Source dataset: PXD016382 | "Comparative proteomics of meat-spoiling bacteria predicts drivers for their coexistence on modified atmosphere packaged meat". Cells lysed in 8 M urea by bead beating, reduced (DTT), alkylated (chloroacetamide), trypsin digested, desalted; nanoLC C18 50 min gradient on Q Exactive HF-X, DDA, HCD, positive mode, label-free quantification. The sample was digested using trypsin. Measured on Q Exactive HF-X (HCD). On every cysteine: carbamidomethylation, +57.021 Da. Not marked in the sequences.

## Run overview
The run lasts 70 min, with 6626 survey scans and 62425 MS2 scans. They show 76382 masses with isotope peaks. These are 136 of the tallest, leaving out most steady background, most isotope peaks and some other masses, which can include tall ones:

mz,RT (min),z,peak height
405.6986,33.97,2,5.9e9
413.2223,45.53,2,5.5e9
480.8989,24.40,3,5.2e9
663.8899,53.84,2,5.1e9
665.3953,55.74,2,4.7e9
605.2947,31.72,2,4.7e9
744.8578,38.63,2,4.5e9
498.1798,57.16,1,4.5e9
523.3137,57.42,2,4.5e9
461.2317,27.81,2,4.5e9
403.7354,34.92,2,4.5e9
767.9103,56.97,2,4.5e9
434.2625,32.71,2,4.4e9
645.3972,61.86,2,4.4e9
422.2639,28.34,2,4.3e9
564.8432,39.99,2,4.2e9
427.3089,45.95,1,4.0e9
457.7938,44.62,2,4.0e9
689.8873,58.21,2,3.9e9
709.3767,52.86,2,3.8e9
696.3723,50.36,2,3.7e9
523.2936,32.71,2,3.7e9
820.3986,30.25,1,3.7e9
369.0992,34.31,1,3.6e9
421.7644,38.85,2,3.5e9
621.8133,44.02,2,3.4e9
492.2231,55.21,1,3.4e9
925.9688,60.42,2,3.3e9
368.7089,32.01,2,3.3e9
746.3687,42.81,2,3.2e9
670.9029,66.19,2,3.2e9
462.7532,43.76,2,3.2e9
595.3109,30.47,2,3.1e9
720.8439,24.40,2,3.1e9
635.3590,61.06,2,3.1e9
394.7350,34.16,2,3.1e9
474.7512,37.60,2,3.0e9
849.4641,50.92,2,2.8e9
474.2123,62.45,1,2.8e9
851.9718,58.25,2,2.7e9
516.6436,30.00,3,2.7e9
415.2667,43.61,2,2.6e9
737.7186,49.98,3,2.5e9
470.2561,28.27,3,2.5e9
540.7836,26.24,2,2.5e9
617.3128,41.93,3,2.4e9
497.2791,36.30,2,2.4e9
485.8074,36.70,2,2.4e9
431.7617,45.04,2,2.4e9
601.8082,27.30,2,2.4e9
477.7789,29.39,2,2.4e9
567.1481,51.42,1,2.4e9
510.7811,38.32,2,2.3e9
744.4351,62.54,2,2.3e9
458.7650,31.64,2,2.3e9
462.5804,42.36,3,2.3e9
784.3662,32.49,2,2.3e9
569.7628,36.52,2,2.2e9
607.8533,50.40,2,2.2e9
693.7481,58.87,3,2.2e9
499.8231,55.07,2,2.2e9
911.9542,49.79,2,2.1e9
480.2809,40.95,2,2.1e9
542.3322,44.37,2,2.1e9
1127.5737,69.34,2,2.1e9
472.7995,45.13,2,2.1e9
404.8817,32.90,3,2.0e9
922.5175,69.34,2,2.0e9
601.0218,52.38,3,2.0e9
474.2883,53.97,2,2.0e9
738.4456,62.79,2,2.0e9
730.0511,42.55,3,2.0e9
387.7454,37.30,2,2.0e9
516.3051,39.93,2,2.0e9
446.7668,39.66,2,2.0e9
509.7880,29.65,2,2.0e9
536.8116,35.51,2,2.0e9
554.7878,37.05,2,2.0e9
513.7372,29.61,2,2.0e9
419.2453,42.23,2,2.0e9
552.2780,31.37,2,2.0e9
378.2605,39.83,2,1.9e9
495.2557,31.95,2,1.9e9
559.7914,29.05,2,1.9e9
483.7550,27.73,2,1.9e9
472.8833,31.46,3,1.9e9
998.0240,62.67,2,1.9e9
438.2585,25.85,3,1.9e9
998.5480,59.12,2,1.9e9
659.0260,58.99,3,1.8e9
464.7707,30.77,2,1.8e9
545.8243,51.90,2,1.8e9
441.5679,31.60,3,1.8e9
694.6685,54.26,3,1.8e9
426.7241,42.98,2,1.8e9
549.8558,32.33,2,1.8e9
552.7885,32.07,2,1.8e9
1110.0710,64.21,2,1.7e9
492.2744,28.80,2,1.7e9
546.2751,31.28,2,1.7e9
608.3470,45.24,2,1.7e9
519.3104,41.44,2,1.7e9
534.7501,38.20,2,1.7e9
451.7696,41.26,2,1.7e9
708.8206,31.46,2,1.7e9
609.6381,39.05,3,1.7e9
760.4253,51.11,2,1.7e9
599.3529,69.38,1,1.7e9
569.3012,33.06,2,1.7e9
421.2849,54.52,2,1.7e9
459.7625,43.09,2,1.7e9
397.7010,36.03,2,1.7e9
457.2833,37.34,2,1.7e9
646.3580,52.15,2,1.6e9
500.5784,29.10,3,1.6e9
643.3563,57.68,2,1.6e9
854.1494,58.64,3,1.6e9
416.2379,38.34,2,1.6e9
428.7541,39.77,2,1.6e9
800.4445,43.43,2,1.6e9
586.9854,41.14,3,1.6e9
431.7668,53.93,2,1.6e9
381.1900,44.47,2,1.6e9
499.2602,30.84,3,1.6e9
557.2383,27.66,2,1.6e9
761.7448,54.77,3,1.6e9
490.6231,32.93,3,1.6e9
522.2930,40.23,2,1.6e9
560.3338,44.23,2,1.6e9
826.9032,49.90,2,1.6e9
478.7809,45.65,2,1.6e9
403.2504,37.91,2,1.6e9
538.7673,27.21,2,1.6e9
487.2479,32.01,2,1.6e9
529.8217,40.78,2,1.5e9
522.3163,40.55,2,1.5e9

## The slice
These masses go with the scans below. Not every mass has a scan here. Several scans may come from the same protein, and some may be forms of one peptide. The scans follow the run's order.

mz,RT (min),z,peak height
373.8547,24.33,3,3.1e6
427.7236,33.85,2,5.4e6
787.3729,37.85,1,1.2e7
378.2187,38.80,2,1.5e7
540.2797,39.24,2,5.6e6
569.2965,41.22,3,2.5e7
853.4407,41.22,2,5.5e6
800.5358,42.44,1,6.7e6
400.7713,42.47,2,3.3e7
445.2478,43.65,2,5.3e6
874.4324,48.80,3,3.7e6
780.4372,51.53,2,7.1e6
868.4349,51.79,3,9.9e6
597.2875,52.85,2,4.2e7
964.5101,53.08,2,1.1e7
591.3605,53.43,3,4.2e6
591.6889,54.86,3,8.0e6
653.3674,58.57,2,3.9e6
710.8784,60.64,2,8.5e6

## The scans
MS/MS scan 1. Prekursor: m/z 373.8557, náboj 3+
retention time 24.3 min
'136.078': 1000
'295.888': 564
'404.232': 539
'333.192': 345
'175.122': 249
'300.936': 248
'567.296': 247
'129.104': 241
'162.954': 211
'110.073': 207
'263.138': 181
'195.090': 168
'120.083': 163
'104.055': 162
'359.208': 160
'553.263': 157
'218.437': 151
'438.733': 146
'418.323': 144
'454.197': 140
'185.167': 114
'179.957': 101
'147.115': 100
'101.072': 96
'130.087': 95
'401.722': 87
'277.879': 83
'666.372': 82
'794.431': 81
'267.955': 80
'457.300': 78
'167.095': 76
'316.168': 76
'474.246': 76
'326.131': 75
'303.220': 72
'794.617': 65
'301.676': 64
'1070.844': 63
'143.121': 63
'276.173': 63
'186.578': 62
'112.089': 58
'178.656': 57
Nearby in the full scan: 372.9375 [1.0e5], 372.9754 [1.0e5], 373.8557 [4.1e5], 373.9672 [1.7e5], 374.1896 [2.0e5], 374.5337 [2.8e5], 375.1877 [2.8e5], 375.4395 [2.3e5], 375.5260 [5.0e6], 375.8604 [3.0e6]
Best hit: MGHQVYAGTR - almost certain
From: NAD(P)H-binding protein (RAK27_14180, A0AAW9K5F4)
Matched peaks: {"y1": 175.122, "y2": 276.173, "y3": 333.192, "y4": 404.232, "y5": 567.296, "y6": 666.372, "y7": 794.431, "b3": 326.131, "b4": 454.197, "b5": 553.263, "y3-NH3": 316.168, "int(GH-CO)": 167.095, "int(GH)": 195.090, "imm(Q)": 101.072, "imm(M)": 104.055, "imm(H)": 110.073, "imm(R-NH3)": 112.089, "imm(Y)": 136.078}

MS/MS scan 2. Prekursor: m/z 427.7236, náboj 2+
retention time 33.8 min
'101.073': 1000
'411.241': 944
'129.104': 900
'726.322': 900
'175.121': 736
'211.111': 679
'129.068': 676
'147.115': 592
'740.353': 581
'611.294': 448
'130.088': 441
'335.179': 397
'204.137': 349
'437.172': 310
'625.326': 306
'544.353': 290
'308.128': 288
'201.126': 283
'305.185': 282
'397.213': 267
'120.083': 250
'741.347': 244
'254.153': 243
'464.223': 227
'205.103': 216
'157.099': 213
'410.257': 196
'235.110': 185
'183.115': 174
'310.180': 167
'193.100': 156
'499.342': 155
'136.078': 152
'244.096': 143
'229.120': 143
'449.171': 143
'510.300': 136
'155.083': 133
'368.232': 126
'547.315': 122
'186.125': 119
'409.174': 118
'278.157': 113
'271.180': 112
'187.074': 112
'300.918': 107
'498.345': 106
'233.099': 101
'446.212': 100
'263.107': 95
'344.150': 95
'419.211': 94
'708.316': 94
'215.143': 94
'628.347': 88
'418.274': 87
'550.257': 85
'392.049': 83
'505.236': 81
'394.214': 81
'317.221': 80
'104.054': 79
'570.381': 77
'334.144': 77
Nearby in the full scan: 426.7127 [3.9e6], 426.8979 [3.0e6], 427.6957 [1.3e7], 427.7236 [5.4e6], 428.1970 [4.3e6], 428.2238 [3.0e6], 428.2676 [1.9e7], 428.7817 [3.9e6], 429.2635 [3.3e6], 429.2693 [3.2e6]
Best hit: LDDISYK as its M+1 isotope - highly likely / GESYLTGK - less likely
The evidence is split between these peptides.
From: Energy-coupling factor ABC transporter ATP-binding protein (RAK27_12350, A0AAW9K4F4)
Matched peaks (best match): {"y1": 147.115, "y2": 310.180, "y3": 397.213, "y4": 510.300, "y5": 625.326, "y6": 740.353, "b2": 229.120, "b3": 344.150, "y1-H2O": 129.104, "y1-NH3": 130.088, "b2-H2O": 211.111, "a2": 201.126, "imm(Y)": 136.078}
Apparently also in the isolation window: GADFEGMK (2+, m/z 427.70): b2 129.068, b3 244.096, y2 278.157, y3 335.179, y4 464.223, y5 611.294, y6 726.322

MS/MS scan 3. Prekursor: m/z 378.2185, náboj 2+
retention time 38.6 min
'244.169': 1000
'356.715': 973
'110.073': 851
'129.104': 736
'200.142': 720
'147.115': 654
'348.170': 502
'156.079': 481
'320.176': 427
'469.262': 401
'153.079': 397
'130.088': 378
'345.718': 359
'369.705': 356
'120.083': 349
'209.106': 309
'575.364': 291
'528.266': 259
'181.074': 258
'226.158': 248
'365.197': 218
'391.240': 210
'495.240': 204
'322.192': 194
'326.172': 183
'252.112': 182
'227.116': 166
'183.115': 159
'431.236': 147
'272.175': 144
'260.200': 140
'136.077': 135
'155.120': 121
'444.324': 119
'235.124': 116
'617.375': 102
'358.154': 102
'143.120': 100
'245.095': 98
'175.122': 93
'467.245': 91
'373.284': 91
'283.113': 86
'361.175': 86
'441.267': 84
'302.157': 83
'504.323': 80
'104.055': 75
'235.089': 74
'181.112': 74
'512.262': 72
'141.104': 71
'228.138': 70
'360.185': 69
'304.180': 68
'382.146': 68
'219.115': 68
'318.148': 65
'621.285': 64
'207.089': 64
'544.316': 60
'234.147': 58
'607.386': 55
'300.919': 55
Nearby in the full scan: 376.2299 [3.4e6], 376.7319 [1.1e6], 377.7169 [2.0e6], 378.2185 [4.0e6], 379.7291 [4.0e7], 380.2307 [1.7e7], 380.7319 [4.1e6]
Best hit: unidentified

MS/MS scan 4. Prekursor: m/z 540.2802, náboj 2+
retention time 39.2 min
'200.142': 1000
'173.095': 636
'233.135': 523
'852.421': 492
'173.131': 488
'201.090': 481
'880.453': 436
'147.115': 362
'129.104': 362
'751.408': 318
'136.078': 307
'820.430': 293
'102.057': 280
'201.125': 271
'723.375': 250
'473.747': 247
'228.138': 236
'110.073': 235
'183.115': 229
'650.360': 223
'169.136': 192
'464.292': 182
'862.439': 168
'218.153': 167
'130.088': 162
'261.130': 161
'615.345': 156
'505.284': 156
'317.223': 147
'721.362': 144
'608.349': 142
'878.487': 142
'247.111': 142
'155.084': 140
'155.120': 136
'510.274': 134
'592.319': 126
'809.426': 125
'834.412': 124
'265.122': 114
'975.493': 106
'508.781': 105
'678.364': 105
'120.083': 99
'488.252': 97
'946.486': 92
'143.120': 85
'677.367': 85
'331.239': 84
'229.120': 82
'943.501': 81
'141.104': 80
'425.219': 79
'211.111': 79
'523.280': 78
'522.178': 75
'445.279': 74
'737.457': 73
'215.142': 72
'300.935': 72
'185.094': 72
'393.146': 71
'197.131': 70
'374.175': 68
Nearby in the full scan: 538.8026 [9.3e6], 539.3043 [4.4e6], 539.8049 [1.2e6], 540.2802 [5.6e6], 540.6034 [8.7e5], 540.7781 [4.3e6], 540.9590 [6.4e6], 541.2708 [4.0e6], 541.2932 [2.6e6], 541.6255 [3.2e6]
Best hit: NLEDYNIAK - almost certain
From: NAD(P)H-binding protein (RAK27_14180, A0AAW9K5F4)
Matched peaks: {"y1": 147.115, "y2": 218.153, "y3": 331.239, "y4": 445.279, "y5": 608.349, "y6": 723.375, "y7": 852.421, "b2": 228.138, "y1-H2O": 129.104, "y1-NH3": 130.088, "y2-NH3": 201.125, "y7-H2O": 834.412, "b2-NH3": 211.111, "a2": 200.142, "int(DYN)": 393.146, "imm(E)": 102.057, "imm(Y)": 136.078}
Apparently also in the isolation window: AEETGEFGLK (2+, m/z 540.77): b2 201.090, y3 317.223, y4 464.292, y6 650.360, y7 751.408, y8 880.453

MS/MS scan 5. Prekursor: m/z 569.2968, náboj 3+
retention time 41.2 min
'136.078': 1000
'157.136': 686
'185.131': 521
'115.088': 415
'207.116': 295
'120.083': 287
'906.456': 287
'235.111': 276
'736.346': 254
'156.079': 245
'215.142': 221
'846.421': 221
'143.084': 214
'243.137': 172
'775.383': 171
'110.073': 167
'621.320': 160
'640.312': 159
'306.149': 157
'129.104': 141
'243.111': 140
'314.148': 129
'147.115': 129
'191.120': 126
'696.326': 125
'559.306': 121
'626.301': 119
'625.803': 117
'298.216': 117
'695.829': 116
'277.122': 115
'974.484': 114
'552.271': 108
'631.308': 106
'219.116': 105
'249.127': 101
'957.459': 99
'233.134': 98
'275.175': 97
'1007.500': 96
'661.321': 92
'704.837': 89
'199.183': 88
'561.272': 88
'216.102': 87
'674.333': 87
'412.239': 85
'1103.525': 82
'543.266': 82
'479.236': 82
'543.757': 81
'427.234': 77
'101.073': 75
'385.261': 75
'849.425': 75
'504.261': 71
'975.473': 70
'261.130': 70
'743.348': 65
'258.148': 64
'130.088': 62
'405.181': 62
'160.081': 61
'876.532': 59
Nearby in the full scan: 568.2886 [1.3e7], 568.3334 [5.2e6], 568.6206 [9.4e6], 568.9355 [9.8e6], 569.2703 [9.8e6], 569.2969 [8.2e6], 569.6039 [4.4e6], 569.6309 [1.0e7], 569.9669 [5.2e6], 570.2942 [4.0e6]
Best hit: ALIEGTNTGIDGHLASH - almost certain
From: SUF system NifU family Fe-S cluster assembly protein (RAK27_00390, A0AAW9JY24)
Matched peaks: {"y1": 156.079, "y2": 243.111, "y3": 314.148, "y4": 427.234, "y6": 621.320, "y7": 736.346, "y8": 849.425, "y9": 906.456, "y10": 1007.500, "y10 2+": 504.261, "y11 2+": 561.272, "y13 2+": 640.312, "y14 2+": 704.837, "b2": 185.131, "b3": 298.216, "y11-H2O": 1103.525, "y11-H2O 2+": 552.271, "y14-H2O 2+": 695.829, "y14-NH3 2+": 696.326, "a2": 157.136, "imm(H)": 110.073}

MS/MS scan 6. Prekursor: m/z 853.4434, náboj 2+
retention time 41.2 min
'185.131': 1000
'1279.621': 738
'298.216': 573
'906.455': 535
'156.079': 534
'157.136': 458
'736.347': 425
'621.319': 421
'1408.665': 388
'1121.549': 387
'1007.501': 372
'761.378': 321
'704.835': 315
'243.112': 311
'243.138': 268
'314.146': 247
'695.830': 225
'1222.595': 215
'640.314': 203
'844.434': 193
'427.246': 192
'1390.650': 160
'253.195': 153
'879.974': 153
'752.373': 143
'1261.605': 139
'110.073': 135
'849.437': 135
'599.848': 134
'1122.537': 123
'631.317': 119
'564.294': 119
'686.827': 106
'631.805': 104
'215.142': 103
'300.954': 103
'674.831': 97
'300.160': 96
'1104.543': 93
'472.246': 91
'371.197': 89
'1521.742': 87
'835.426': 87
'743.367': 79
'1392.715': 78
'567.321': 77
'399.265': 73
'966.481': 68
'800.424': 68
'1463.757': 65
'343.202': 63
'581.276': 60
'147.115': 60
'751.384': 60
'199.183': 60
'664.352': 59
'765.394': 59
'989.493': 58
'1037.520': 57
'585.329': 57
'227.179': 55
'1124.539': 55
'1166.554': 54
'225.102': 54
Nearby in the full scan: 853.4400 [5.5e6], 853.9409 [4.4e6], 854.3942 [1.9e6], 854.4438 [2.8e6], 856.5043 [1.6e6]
The same neutral mass as scan 5, in a different charge state and at about the same time. The peaks in common include that scan's y2, y3, y6, y7, y8, y9, y10 and y14 2+.
Best hit: ALIEGTNTGIDGHLASH - almost certain
From: SUF system NifU family Fe-S cluster assembly protein (RAK27_00390, A0AAW9JY24)
Matched peaks: {"y1": 156.079, "y2": 243.112, "y3": 314.146, "y5": 564.294, "y6": 621.319, "y7": 736.347, "y8": 849.437, "y9": 906.455, "y10": 1007.501, "y11": 1121.549, "y12": 1222.595, "y14": 1408.665, "y14 2+": 704.835, "y15": 1521.742, "y15 2+": 761.378, "b2": 185.131, "b3": 298.216, "b6": 585.329, "b8": 800.424, "b14": 1392.715, "b15": 1463.757, "y2-H2O": 225.102, "y10-H2O": 989.493, "y13-H2O": 1261.605, "y14-H2O": 1390.650, "y14-H2O 2+": 695.830, "y15-H2O 2+": 752.373, "b6-H2O": 567.321, "b13-H2O 2+": 631.317, "b13-NH3 2+": 631.805, "a2": 157.136, "parent-H2O 2+": 844.434, "int(LI-CO)": 199.183, "int(IE-CO)": 215.142, "int(LI)": 227.179, "int(IE)": 243.138, "int(IEG)": 300.160, "imm(H)": 110.073}

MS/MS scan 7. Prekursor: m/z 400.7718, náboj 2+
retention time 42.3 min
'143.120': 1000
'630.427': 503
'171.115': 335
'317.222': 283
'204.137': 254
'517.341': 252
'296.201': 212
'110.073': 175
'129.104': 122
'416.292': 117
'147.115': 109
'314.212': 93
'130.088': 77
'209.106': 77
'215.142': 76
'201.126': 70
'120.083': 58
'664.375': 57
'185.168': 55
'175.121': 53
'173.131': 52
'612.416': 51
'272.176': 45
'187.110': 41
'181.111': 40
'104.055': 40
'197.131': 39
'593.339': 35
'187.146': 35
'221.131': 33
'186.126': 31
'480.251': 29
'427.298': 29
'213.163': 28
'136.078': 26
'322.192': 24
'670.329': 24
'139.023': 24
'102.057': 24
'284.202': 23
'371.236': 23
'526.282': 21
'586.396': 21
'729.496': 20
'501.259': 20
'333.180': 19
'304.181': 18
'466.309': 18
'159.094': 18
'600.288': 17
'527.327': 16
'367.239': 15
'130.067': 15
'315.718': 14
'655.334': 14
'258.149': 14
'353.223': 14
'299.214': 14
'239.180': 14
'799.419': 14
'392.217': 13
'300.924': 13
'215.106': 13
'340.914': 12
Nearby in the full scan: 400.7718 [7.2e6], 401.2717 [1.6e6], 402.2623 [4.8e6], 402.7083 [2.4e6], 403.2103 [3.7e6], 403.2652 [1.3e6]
Best hit: AVLTVIGK - almost certain
From: UPF0237 protein RAK27_07595 (RAK27_07595, A0AAW9JPZ4)
Matched peaks: {"y1": 147.115, "y2": 204.137, "y3": 317.222, "y4": 416.292, "y5": 517.341, "y6": 630.427, "y6 2+": 315.718, "y7": 729.496, "b2": 171.115, "b3": 284.202, "y1-H2O": 129.104, "y1-NH3": 130.088, "y2-H2O": 186.126, "y2-NH3": 187.110, "y3-H2O": 299.214, "y6-H2O": 612.416, "b4-H2O": 367.239, "b5-H2O": 466.309, "a2": 143.120, "int(TV-CO)": 173.131, "int(VL-CO)": 185.168, "int(LT-CO)": 187.146, "int(LT-H2O)": 197.131, "int(TV)": 201.126, "int(VL)": 213.163, "int(LT)": 215.142, "int(VLT-H2O)": 296.201, "int(VLT)": 314.212, "int(TVIG)": 371.236, "int(LTVI)": 427.298}

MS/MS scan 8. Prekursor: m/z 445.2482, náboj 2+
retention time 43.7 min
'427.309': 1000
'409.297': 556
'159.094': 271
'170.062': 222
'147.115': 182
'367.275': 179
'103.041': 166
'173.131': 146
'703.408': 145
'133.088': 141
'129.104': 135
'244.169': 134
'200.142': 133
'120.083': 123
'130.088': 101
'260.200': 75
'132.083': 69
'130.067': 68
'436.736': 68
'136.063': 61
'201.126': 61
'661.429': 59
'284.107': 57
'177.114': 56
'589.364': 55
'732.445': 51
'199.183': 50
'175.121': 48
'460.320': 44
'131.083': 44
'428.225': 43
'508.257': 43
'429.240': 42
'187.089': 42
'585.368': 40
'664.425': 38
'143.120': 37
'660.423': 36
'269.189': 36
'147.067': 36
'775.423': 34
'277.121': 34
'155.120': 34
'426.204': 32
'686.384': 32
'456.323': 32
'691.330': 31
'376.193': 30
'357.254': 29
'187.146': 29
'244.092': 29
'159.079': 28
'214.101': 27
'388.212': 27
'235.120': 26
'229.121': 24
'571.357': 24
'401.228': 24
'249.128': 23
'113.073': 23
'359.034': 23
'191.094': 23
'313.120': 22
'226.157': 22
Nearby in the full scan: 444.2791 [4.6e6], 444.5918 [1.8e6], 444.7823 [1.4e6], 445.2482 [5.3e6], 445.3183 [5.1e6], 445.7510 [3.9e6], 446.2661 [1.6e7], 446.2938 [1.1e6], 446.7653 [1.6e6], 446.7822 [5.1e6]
Best hit: WNESLLK - almost certain
From: NAD(P)H-binding protein (RAK27_14180, A0AAW9K5F4)
Matched peaks: {"y1": 147.115, "y2": 260.200, "y4": 460.320, "y5": 589.364, "y6": 703.408, "y1-H2O": 129.104, "y1-NH3": 130.088, "y5-H2O": 571.357, "y6-NH3": 686.384, "b2-NH3": 284.107, "parent-NH3 2+": 436.736, "imm(W)": 159.094}

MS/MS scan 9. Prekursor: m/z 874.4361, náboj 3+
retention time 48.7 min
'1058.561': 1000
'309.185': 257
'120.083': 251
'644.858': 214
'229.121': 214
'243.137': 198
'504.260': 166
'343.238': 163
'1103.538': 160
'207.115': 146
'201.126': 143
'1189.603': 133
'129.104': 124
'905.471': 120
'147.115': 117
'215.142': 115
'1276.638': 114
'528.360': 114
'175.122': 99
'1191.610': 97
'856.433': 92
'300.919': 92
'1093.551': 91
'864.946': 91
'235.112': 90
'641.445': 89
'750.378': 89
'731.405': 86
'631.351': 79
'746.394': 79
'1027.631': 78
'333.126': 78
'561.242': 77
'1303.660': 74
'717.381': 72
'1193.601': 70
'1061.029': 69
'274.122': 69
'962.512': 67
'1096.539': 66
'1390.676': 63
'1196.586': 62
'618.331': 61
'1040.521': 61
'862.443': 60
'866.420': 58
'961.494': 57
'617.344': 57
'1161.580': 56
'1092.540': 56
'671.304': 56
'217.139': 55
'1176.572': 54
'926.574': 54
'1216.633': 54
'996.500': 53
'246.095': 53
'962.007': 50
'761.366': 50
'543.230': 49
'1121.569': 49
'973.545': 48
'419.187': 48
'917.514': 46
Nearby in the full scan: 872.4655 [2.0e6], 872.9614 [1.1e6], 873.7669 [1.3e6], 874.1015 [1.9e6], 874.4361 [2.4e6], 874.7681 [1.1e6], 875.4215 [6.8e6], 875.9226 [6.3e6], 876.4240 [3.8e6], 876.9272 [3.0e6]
Best hit: FSGSGCTISTASASMM[Oxidation]TDAVIGKPVK as its M+2 isotope - about even / FSGSGCTISTASASM[Oxidation]MTDAVIGKPVK as its M+2 isotope - about even
The peaks do not settle the modification site.
From: SUF system NifU family Fe-S cluster assembly protein (RAK27_00390, A0AAW9JY24)
Matched peaks (best match): {"y1": 147.115, "y3": 343.238, "y5": 528.360, "y6": 641.445, "y9": 926.574, "y10": 1027.631, "y18 2+": 905.471, "y19 2+": 962.007, "b2": 235.112, "y1-H2O": 129.104, "b3-H2O": 274.122, "a2": 207.115, "imm(F)": 120.083, "y19 2+ iso1": 962.512}

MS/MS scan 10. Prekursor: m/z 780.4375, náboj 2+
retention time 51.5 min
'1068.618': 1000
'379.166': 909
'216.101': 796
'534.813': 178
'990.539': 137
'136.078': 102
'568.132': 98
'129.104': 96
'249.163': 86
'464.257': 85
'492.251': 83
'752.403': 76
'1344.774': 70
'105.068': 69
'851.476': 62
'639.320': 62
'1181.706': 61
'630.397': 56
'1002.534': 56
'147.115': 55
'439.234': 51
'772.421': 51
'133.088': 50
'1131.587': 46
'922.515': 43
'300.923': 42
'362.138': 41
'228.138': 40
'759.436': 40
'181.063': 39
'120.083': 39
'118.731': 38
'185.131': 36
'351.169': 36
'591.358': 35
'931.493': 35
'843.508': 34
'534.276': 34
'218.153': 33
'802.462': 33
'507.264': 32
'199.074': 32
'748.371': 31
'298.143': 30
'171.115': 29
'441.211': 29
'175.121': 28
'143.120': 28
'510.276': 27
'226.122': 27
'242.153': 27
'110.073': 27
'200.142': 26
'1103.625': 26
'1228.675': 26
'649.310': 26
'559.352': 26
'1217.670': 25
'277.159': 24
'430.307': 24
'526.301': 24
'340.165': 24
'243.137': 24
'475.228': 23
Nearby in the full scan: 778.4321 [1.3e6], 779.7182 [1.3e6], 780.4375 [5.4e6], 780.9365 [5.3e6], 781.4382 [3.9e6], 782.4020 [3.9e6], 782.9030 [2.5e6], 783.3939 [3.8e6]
Best hit: SQYIPQNVAEIVAK - almost certain
From: Alpha/beta hydrolase (RAK27_03890, A0AAW9JMZ8)
Matched peaks: {"y1": 147.115, "y2": 218.153, "y4": 430.307, "y5": 559.352, "y6": 630.397, "y8": 843.508, "y10": 1068.618, "y10 2+": 534.813, "y11": 1181.706, "y11 2+": 591.358, "y12": 1344.774, "b2": 216.101, "b3": 379.166, "b4": 492.251, "y1-H2O": 129.104, "y2-H2O": 200.142, "y10-NH3 2+": 526.301, "b2-NH3": 199.074, "b3-NH3": 362.138, "b4-NH3": 475.228, "a3": 351.169, "a4": 464.257, "int(VA-CO)": 143.120, "int(VA)": 171.115, "int(PQ)": 226.122, "int(EI)": 243.137, "int(YI-CO)": 249.163, "int(YI)": 277.159, "int(PQN)": 340.165, "int(PQNV)": 439.234, "int(PQNVA)": 510.276, "int(PQNVAE)": 639.320, "imm(Y)": 136.078}

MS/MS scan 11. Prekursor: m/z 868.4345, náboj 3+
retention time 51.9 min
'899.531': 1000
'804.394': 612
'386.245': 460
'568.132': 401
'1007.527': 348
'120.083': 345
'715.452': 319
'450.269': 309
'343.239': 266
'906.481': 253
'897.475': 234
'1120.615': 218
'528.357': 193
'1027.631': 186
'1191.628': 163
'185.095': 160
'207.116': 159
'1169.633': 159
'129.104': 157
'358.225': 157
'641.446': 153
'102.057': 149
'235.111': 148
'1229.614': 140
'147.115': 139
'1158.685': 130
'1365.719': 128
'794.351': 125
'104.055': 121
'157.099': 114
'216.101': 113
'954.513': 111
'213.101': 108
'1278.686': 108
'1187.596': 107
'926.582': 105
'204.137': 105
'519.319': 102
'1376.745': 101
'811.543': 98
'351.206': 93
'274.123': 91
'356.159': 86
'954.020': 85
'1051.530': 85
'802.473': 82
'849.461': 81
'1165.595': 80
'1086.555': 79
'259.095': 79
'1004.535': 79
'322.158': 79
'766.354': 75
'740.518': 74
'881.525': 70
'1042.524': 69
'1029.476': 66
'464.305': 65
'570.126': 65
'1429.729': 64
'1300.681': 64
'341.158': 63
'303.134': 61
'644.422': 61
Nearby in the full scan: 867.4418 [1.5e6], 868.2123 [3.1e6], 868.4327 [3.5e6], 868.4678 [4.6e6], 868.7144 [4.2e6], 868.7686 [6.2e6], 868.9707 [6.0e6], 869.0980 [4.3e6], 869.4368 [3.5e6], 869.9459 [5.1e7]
Best hit: FSGSGCTISTASASMMTDAVIGKPVK - highly likely
From: SUF system NifU family Fe-S cluster assembly protein (RAK27_00390, A0AAW9JY24)
Matched peaks: {"y1": 147.115, "y3": 343.239, "y5": 528.357, "y6": 641.446, "y7": 740.518, "y8": 811.543, "y9": 926.582, "y10": 1027.631, "y11": 1158.685, "y13": 1376.745, "y18 2+": 897.475, "y19 2+": 954.020, "y20 2+": 1004.535, "b2": 235.111, "y1-H2O": 129.104, "b3-H2O": 274.123, "a2": 207.116, "imm(M)": 104.055, "imm(F)": 120.083, "y19 2+ iso1": 954.513}

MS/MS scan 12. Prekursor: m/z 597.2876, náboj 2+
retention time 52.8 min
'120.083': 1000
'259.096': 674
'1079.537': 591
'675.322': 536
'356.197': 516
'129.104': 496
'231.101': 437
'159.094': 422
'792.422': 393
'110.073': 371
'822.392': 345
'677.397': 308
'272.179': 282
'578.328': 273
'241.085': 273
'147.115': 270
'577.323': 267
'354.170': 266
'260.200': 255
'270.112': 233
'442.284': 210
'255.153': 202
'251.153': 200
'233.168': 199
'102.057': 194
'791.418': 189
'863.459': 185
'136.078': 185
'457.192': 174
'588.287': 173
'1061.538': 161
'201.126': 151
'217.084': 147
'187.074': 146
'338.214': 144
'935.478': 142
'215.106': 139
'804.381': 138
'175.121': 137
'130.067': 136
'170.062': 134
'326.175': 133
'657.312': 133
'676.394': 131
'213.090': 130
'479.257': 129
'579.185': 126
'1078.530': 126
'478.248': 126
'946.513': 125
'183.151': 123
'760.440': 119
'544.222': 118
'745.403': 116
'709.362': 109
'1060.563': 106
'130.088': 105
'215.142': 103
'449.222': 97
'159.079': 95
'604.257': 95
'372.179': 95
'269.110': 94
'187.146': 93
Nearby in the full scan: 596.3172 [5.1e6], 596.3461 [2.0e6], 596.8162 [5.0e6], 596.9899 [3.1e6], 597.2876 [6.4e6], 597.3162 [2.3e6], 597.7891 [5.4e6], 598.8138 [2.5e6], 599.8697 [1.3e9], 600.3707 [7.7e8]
Best hit: EELFSTMHSL - almost certain
From: UPF0237 protein RAK27_07595 (RAK27_07595, A0AAW9JPZ4)
Matched peaks: {"y3": 356.197, "y5": 588.287, "y6": 675.322, "y7": 822.392, "y8": 935.478, "b2": 259.096, "b3": 372.179, "y2-H2O": 201.126, "y6-H2O": 657.312, "y7-H2O": 804.381, "b2-H2O": 241.085, "b3-H2O": 354.170, "a1": 102.057, "a2": 231.101, "int(STMH)": 457.192, "imm(H)": 110.073, "imm(F)": 120.083}

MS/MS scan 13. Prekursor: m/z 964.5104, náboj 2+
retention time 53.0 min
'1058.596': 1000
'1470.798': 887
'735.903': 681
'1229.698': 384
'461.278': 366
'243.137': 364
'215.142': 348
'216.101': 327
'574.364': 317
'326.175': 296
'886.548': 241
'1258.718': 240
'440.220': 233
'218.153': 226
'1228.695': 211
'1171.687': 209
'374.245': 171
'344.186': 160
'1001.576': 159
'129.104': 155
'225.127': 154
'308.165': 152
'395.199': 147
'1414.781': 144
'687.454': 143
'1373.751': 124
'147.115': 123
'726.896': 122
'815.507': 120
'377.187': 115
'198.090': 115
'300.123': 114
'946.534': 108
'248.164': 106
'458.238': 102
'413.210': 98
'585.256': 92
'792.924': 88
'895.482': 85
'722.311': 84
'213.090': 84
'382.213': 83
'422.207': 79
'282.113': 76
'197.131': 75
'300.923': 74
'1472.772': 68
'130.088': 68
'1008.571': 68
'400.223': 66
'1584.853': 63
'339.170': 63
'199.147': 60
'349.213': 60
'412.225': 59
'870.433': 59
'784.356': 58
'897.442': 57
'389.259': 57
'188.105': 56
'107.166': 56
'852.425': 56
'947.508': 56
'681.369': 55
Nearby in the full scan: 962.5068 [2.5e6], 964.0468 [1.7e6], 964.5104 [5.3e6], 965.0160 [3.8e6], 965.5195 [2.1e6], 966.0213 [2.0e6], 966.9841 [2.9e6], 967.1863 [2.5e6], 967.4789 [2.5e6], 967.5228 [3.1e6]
Best hit: ELTNPDSLGDAQILSGVAK - highly likely
From: SUF system NifU family Fe-S cluster assembly protein (RAK27_00390, A0AAW9JY24)
Matched peaks: {"y1": 147.115, "y2": 218.153, "y4": 374.245, "y5": 461.278, "y6": 574.364, "y7": 687.454, "y8": 815.507, "y9": 886.548, "y10": 1001.576, "y11": 1058.596, "y12": 1171.687, "y13": 1258.718, "y14": 1373.751, "y15": 1470.798, "y15 2+": 735.903, "y16": 1584.853, "y16 2+": 792.924, "b2": 243.137, "b3": 344.186, "b8": 870.433, "y1-H2O": 129.104, "y1-NH3": 130.088, "y15-H2O 2+": 726.896, "b2-H2O": 225.127, "b3-H2O": 326.175, "b4-H2O": 440.220, "b8-H2O": 852.425, "a2": 215.142, "int(TN-CO)": 188.105, "int(TN-H2O)": 198.090, "int(PD)": 213.090, "int(TN)": 216.101, "int(PDS-H2O)": 282.113, "int(PDS)": 300.123, "int(PDSL)": 413.210, "int(PDSLGD)": 585.256}

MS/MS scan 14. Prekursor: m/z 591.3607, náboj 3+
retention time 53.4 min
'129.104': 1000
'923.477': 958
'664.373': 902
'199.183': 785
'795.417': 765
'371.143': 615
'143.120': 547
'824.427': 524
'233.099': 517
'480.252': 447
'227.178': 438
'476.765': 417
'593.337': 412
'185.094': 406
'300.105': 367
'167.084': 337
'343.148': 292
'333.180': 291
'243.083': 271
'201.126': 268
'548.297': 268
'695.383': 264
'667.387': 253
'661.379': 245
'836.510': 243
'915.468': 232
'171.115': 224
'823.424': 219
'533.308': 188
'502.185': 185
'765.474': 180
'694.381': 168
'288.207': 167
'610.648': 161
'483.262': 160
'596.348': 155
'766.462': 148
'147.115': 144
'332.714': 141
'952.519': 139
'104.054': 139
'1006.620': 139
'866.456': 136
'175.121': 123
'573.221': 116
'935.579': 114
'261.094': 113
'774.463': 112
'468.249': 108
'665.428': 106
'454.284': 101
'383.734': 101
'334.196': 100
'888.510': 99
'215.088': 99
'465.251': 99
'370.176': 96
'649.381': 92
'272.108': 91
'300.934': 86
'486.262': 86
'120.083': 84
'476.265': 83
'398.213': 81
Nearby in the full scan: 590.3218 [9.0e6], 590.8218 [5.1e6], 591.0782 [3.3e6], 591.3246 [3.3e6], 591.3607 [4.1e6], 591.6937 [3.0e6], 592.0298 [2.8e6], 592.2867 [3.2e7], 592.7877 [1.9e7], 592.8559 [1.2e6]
Best hit: AVPNGTIIAVATPLHIGK - highly likely
From: PaaI family thioesterase (RAK27_11545, A0AAW9K0N0)
Matched peaks: {"y1": 147.115, "y4": 454.284, "y6 2+": 332.714, "y7": 765.474, "y8": 836.510, "y9": 935.579, "y10": 1006.620, "b2": 171.115, "b8": 766.462, "y1-H2O": 129.104, "a2": 143.120}
Apparently also in the isolation window: EMGAMALFGEK (2+, m/z 592.29): b2 261.094, y3 333.180, y4 480.252, y5 593.337, y6 664.373, y7 795.417, y8 866.456, y9 923.477

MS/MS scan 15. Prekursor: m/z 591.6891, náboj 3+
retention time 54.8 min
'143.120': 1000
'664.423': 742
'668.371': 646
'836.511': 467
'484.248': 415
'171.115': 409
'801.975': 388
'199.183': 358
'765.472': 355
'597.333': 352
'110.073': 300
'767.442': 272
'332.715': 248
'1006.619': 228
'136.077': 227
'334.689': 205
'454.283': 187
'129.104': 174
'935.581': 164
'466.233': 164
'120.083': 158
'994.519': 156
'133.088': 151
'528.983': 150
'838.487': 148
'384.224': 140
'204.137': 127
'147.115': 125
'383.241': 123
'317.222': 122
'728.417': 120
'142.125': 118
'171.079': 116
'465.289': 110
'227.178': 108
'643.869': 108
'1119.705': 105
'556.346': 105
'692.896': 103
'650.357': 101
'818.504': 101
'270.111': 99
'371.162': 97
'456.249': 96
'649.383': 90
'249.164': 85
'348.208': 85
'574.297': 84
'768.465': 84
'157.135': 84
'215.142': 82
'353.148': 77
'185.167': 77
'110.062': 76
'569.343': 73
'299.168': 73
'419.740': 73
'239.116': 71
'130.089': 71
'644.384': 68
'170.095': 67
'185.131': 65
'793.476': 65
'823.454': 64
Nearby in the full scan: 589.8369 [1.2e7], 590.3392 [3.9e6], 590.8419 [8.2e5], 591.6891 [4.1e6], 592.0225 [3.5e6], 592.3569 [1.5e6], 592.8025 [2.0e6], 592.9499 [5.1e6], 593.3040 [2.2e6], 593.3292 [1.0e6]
Relative to scan 14, this peptide measures about 0.99 Da heavier. The peaks in common include scan 14's b2, y1, y4, y6 2+, y7, y8, y9 and y10. Moved by the same mass: that scan's b8 to 767.442.
Best hit: AVPN[Deamidated]GTIIAVATPLHIGK - highly likely
From: PaaI family thioesterase (RAK27_11545, A0AAW9K0N0)
Matched peaks: {"y1": 147.115, "y2": 204.137, "y3": 317.222, "y4": 454.283, "y6": 664.423, "y6 2+": 332.715, "y7": 765.472, "y7 2+": 383.241, "y8": 836.511, "y9": 935.581, "y10": 1006.619, "y11": 1119.705, "y16 2+": 801.975, "b2": 171.115, "b8": 767.442, "y1-H2O": 129.104, "y1-NH3": 130.089, "y8-H2O": 818.504, "a2": 143.120, "int(IA-CO)": 157.135, "int(IA)": 185.131, "int(II-CO)": 199.183, "int(TI)": 215.142, "int(II)": 227.178, "int(PN[Deamidated]G)": 270.111, "int(PLH)": 348.208, "int(PN[Deamidated]GT)": 371.162, "int(PN[Deamidated]GTI)": 484.248, "int(PN[Deamidated]GTII)": 597.333, "imm(H)": 110.073}

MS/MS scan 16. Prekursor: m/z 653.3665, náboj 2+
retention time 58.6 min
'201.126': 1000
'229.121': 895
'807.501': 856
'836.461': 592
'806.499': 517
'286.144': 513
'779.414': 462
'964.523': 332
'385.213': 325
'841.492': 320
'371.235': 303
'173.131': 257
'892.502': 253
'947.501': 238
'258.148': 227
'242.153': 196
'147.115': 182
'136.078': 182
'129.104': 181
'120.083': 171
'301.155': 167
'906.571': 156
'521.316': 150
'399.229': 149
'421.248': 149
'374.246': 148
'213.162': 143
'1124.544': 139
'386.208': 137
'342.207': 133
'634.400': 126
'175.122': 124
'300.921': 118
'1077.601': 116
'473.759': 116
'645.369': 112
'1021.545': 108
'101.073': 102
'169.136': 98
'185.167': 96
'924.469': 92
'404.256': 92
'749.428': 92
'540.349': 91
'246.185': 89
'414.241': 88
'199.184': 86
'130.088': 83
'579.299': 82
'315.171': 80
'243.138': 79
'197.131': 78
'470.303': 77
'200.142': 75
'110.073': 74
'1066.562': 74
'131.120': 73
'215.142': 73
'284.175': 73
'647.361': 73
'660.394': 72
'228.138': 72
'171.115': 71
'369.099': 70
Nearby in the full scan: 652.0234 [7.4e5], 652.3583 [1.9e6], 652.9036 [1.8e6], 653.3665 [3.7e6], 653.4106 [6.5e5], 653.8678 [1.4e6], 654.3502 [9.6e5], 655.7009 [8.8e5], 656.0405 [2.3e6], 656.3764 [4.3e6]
Best hit: DLLQSDLFGAVK - almost certain
From: NAD(P)H-binding protein (RAK27_14180, A0AAW9K5F4)
Matched peaks: {"y1": 147.115, "y2": 246.185, "y4": 374.246, "y5": 521.316, "y6": 634.400, "y7": 749.428, "y8": 836.461, "y9": 964.523, "y10": 1077.601, "b2": 229.121, "b3": 342.207, "y1-H2O": 129.104, "y1-NH3": 130.088, "y9-NH3": 947.501, "y9-H2O 2+": 473.759, "a2": 201.126, "int(GAV)": 228.138, "imm(Q)": 101.073, "imm(F)": 120.083}

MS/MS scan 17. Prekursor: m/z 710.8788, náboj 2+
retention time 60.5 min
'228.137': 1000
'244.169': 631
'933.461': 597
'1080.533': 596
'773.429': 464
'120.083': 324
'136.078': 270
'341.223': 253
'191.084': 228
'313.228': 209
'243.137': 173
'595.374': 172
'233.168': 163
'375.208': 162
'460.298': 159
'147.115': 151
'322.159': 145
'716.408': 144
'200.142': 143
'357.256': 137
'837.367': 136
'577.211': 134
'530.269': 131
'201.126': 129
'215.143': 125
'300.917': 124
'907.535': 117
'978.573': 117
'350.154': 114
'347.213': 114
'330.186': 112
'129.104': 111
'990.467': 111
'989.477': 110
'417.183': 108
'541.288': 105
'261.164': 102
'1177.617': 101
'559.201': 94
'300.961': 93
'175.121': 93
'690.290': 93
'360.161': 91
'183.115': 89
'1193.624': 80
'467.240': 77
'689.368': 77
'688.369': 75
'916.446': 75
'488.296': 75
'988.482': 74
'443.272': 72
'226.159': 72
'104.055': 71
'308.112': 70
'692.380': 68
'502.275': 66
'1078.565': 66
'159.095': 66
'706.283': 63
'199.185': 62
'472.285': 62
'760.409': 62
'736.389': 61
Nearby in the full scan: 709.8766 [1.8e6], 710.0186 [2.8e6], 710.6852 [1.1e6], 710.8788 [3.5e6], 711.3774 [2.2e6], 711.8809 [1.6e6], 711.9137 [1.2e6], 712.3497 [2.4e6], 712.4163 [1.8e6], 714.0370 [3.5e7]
Best hit: GGLLFCGPFDIPK - almost certain
From: Alpha/beta hydrolase (RAK27_03890, A0AAW9JMZ8)
Matched peaks: {"y1": 147.115, "y2": 244.169, "y3": 357.256, "y4": 472.285, "y6": 716.408, "y7": 773.429, "y8": 933.461, "y8 2+": 467.240, "y9": 1080.533, "y10": 1193.624, "b3": 228.137, "b4": 341.223, "b5": 488.296, "y1-H2O": 129.104, "y2-H2O": 226.159, "a3": 200.142, "a4": 313.228, "a5": 460.298, "int(LF-CO)": 233.168, "int(LF)": 261.164, "int(FC)": 308.112, "int(PFD)": 360.161, "int(GPFD)": 417.183, "imm(F)": 120.083}

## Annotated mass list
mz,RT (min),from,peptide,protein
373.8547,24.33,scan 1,MGHQVYAGTR,NAD(P)H-binding protein (A0AAW9K5F4)
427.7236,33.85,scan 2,LDDISYK as its M+1 isotope,Energy-coupling factor ABC transporter ATP-binding protein (A0AAW9K4F4)
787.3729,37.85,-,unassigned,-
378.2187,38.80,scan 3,unassigned,-
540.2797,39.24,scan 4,NLEDYNIAK,NAD(P)H-binding protein (A0AAW9K5F4)
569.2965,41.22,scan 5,ALIEGTNTGIDGHLASH,SUF system NifU family Fe-S cluster assembly protein (A0AAW9JY24)
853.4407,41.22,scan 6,ALIEGTNTGIDGHLASH,SUF system NifU family Fe-S cluster assembly protein (A0AAW9JY24)
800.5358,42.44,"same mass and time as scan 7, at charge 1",AVLTVIGK,UPF0237 protein RAK27_07595 (A0AAW9JPZ4)
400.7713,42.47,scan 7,AVLTVIGK,UPF0237 protein RAK27_07595 (A0AAW9JPZ4)
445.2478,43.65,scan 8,WNESLLK,NAD(P)H-binding protein (A0AAW9K5F4)
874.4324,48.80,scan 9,FSGSGCTISTASASMM[Oxidation]TDAVIGKPVK as its M+2 isotope (site uncertain),SUF system NifU family Fe-S cluster assembly protein (A0AAW9JY24)
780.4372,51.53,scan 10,SQYIPQNVAEIVAK,Alpha/beta hydrolase (A0AAW9JMZ8)
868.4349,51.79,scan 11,FSGSGCTISTASASMMTDAVIGKPVK,SUF system NifU family Fe-S cluster assembly protein (A0AAW9JY24)
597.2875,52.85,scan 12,EELFSTMHSL,UPF0237 protein RAK27_07595 (A0AAW9JPZ4)
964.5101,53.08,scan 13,ELTNPDSLGDAQILSGVAK,SUF system NifU family Fe-S cluster assembly protein (A0AAW9JY24)
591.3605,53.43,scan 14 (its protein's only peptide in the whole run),AVPNGTIIAVATPLHIGK,PaaI family thioesterase (A0AAW9K0N0) (rests on one peptide)
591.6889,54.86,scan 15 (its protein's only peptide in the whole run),AVPN[Deamidated]GTIIAVATPLHIGK,PaaI family thioesterase (A0AAW9K0N0) (rests on one peptide)
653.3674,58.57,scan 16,DLLQSDLFGAVK,NAD(P)H-binding protein (A0AAW9K5F4)
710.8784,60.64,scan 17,GGLLFCGPFDIPK,Alpha/beta hydrolase (A0AAW9JMZ8)

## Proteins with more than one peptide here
- Scans 1, 4, 8 and 16: 4 peptides of NAD(P)H-binding protein (RAK27_14180, A0AAW9K5F4). These scans cover residues 23-32, 77-88 and 115-130 of its 211 residues.
- Scans 5, 6, 9, 11 and 13: 3 peptides of SUF system NifU family Fe-S cluster assembly protein (RAK27_00390, A0AAW9JY24). These scans cover residues 61-86, 103-121 and 139-155 of its 155 residues.
- Scans 7 and 12: 2 peptides of UPF0237 protein RAK27_07595 (RAK27_07595, A0AAW9JPZ4). These scans cover residues 3-10 and 80-89 of its 89 residues.
- Scans 10 and 17: 2 peptides of Alpha/beta hydrolase (RAK27_03890, A0AAW9JMZ8). These scans cover residues 50-63 and 208-220 of its 341 residues.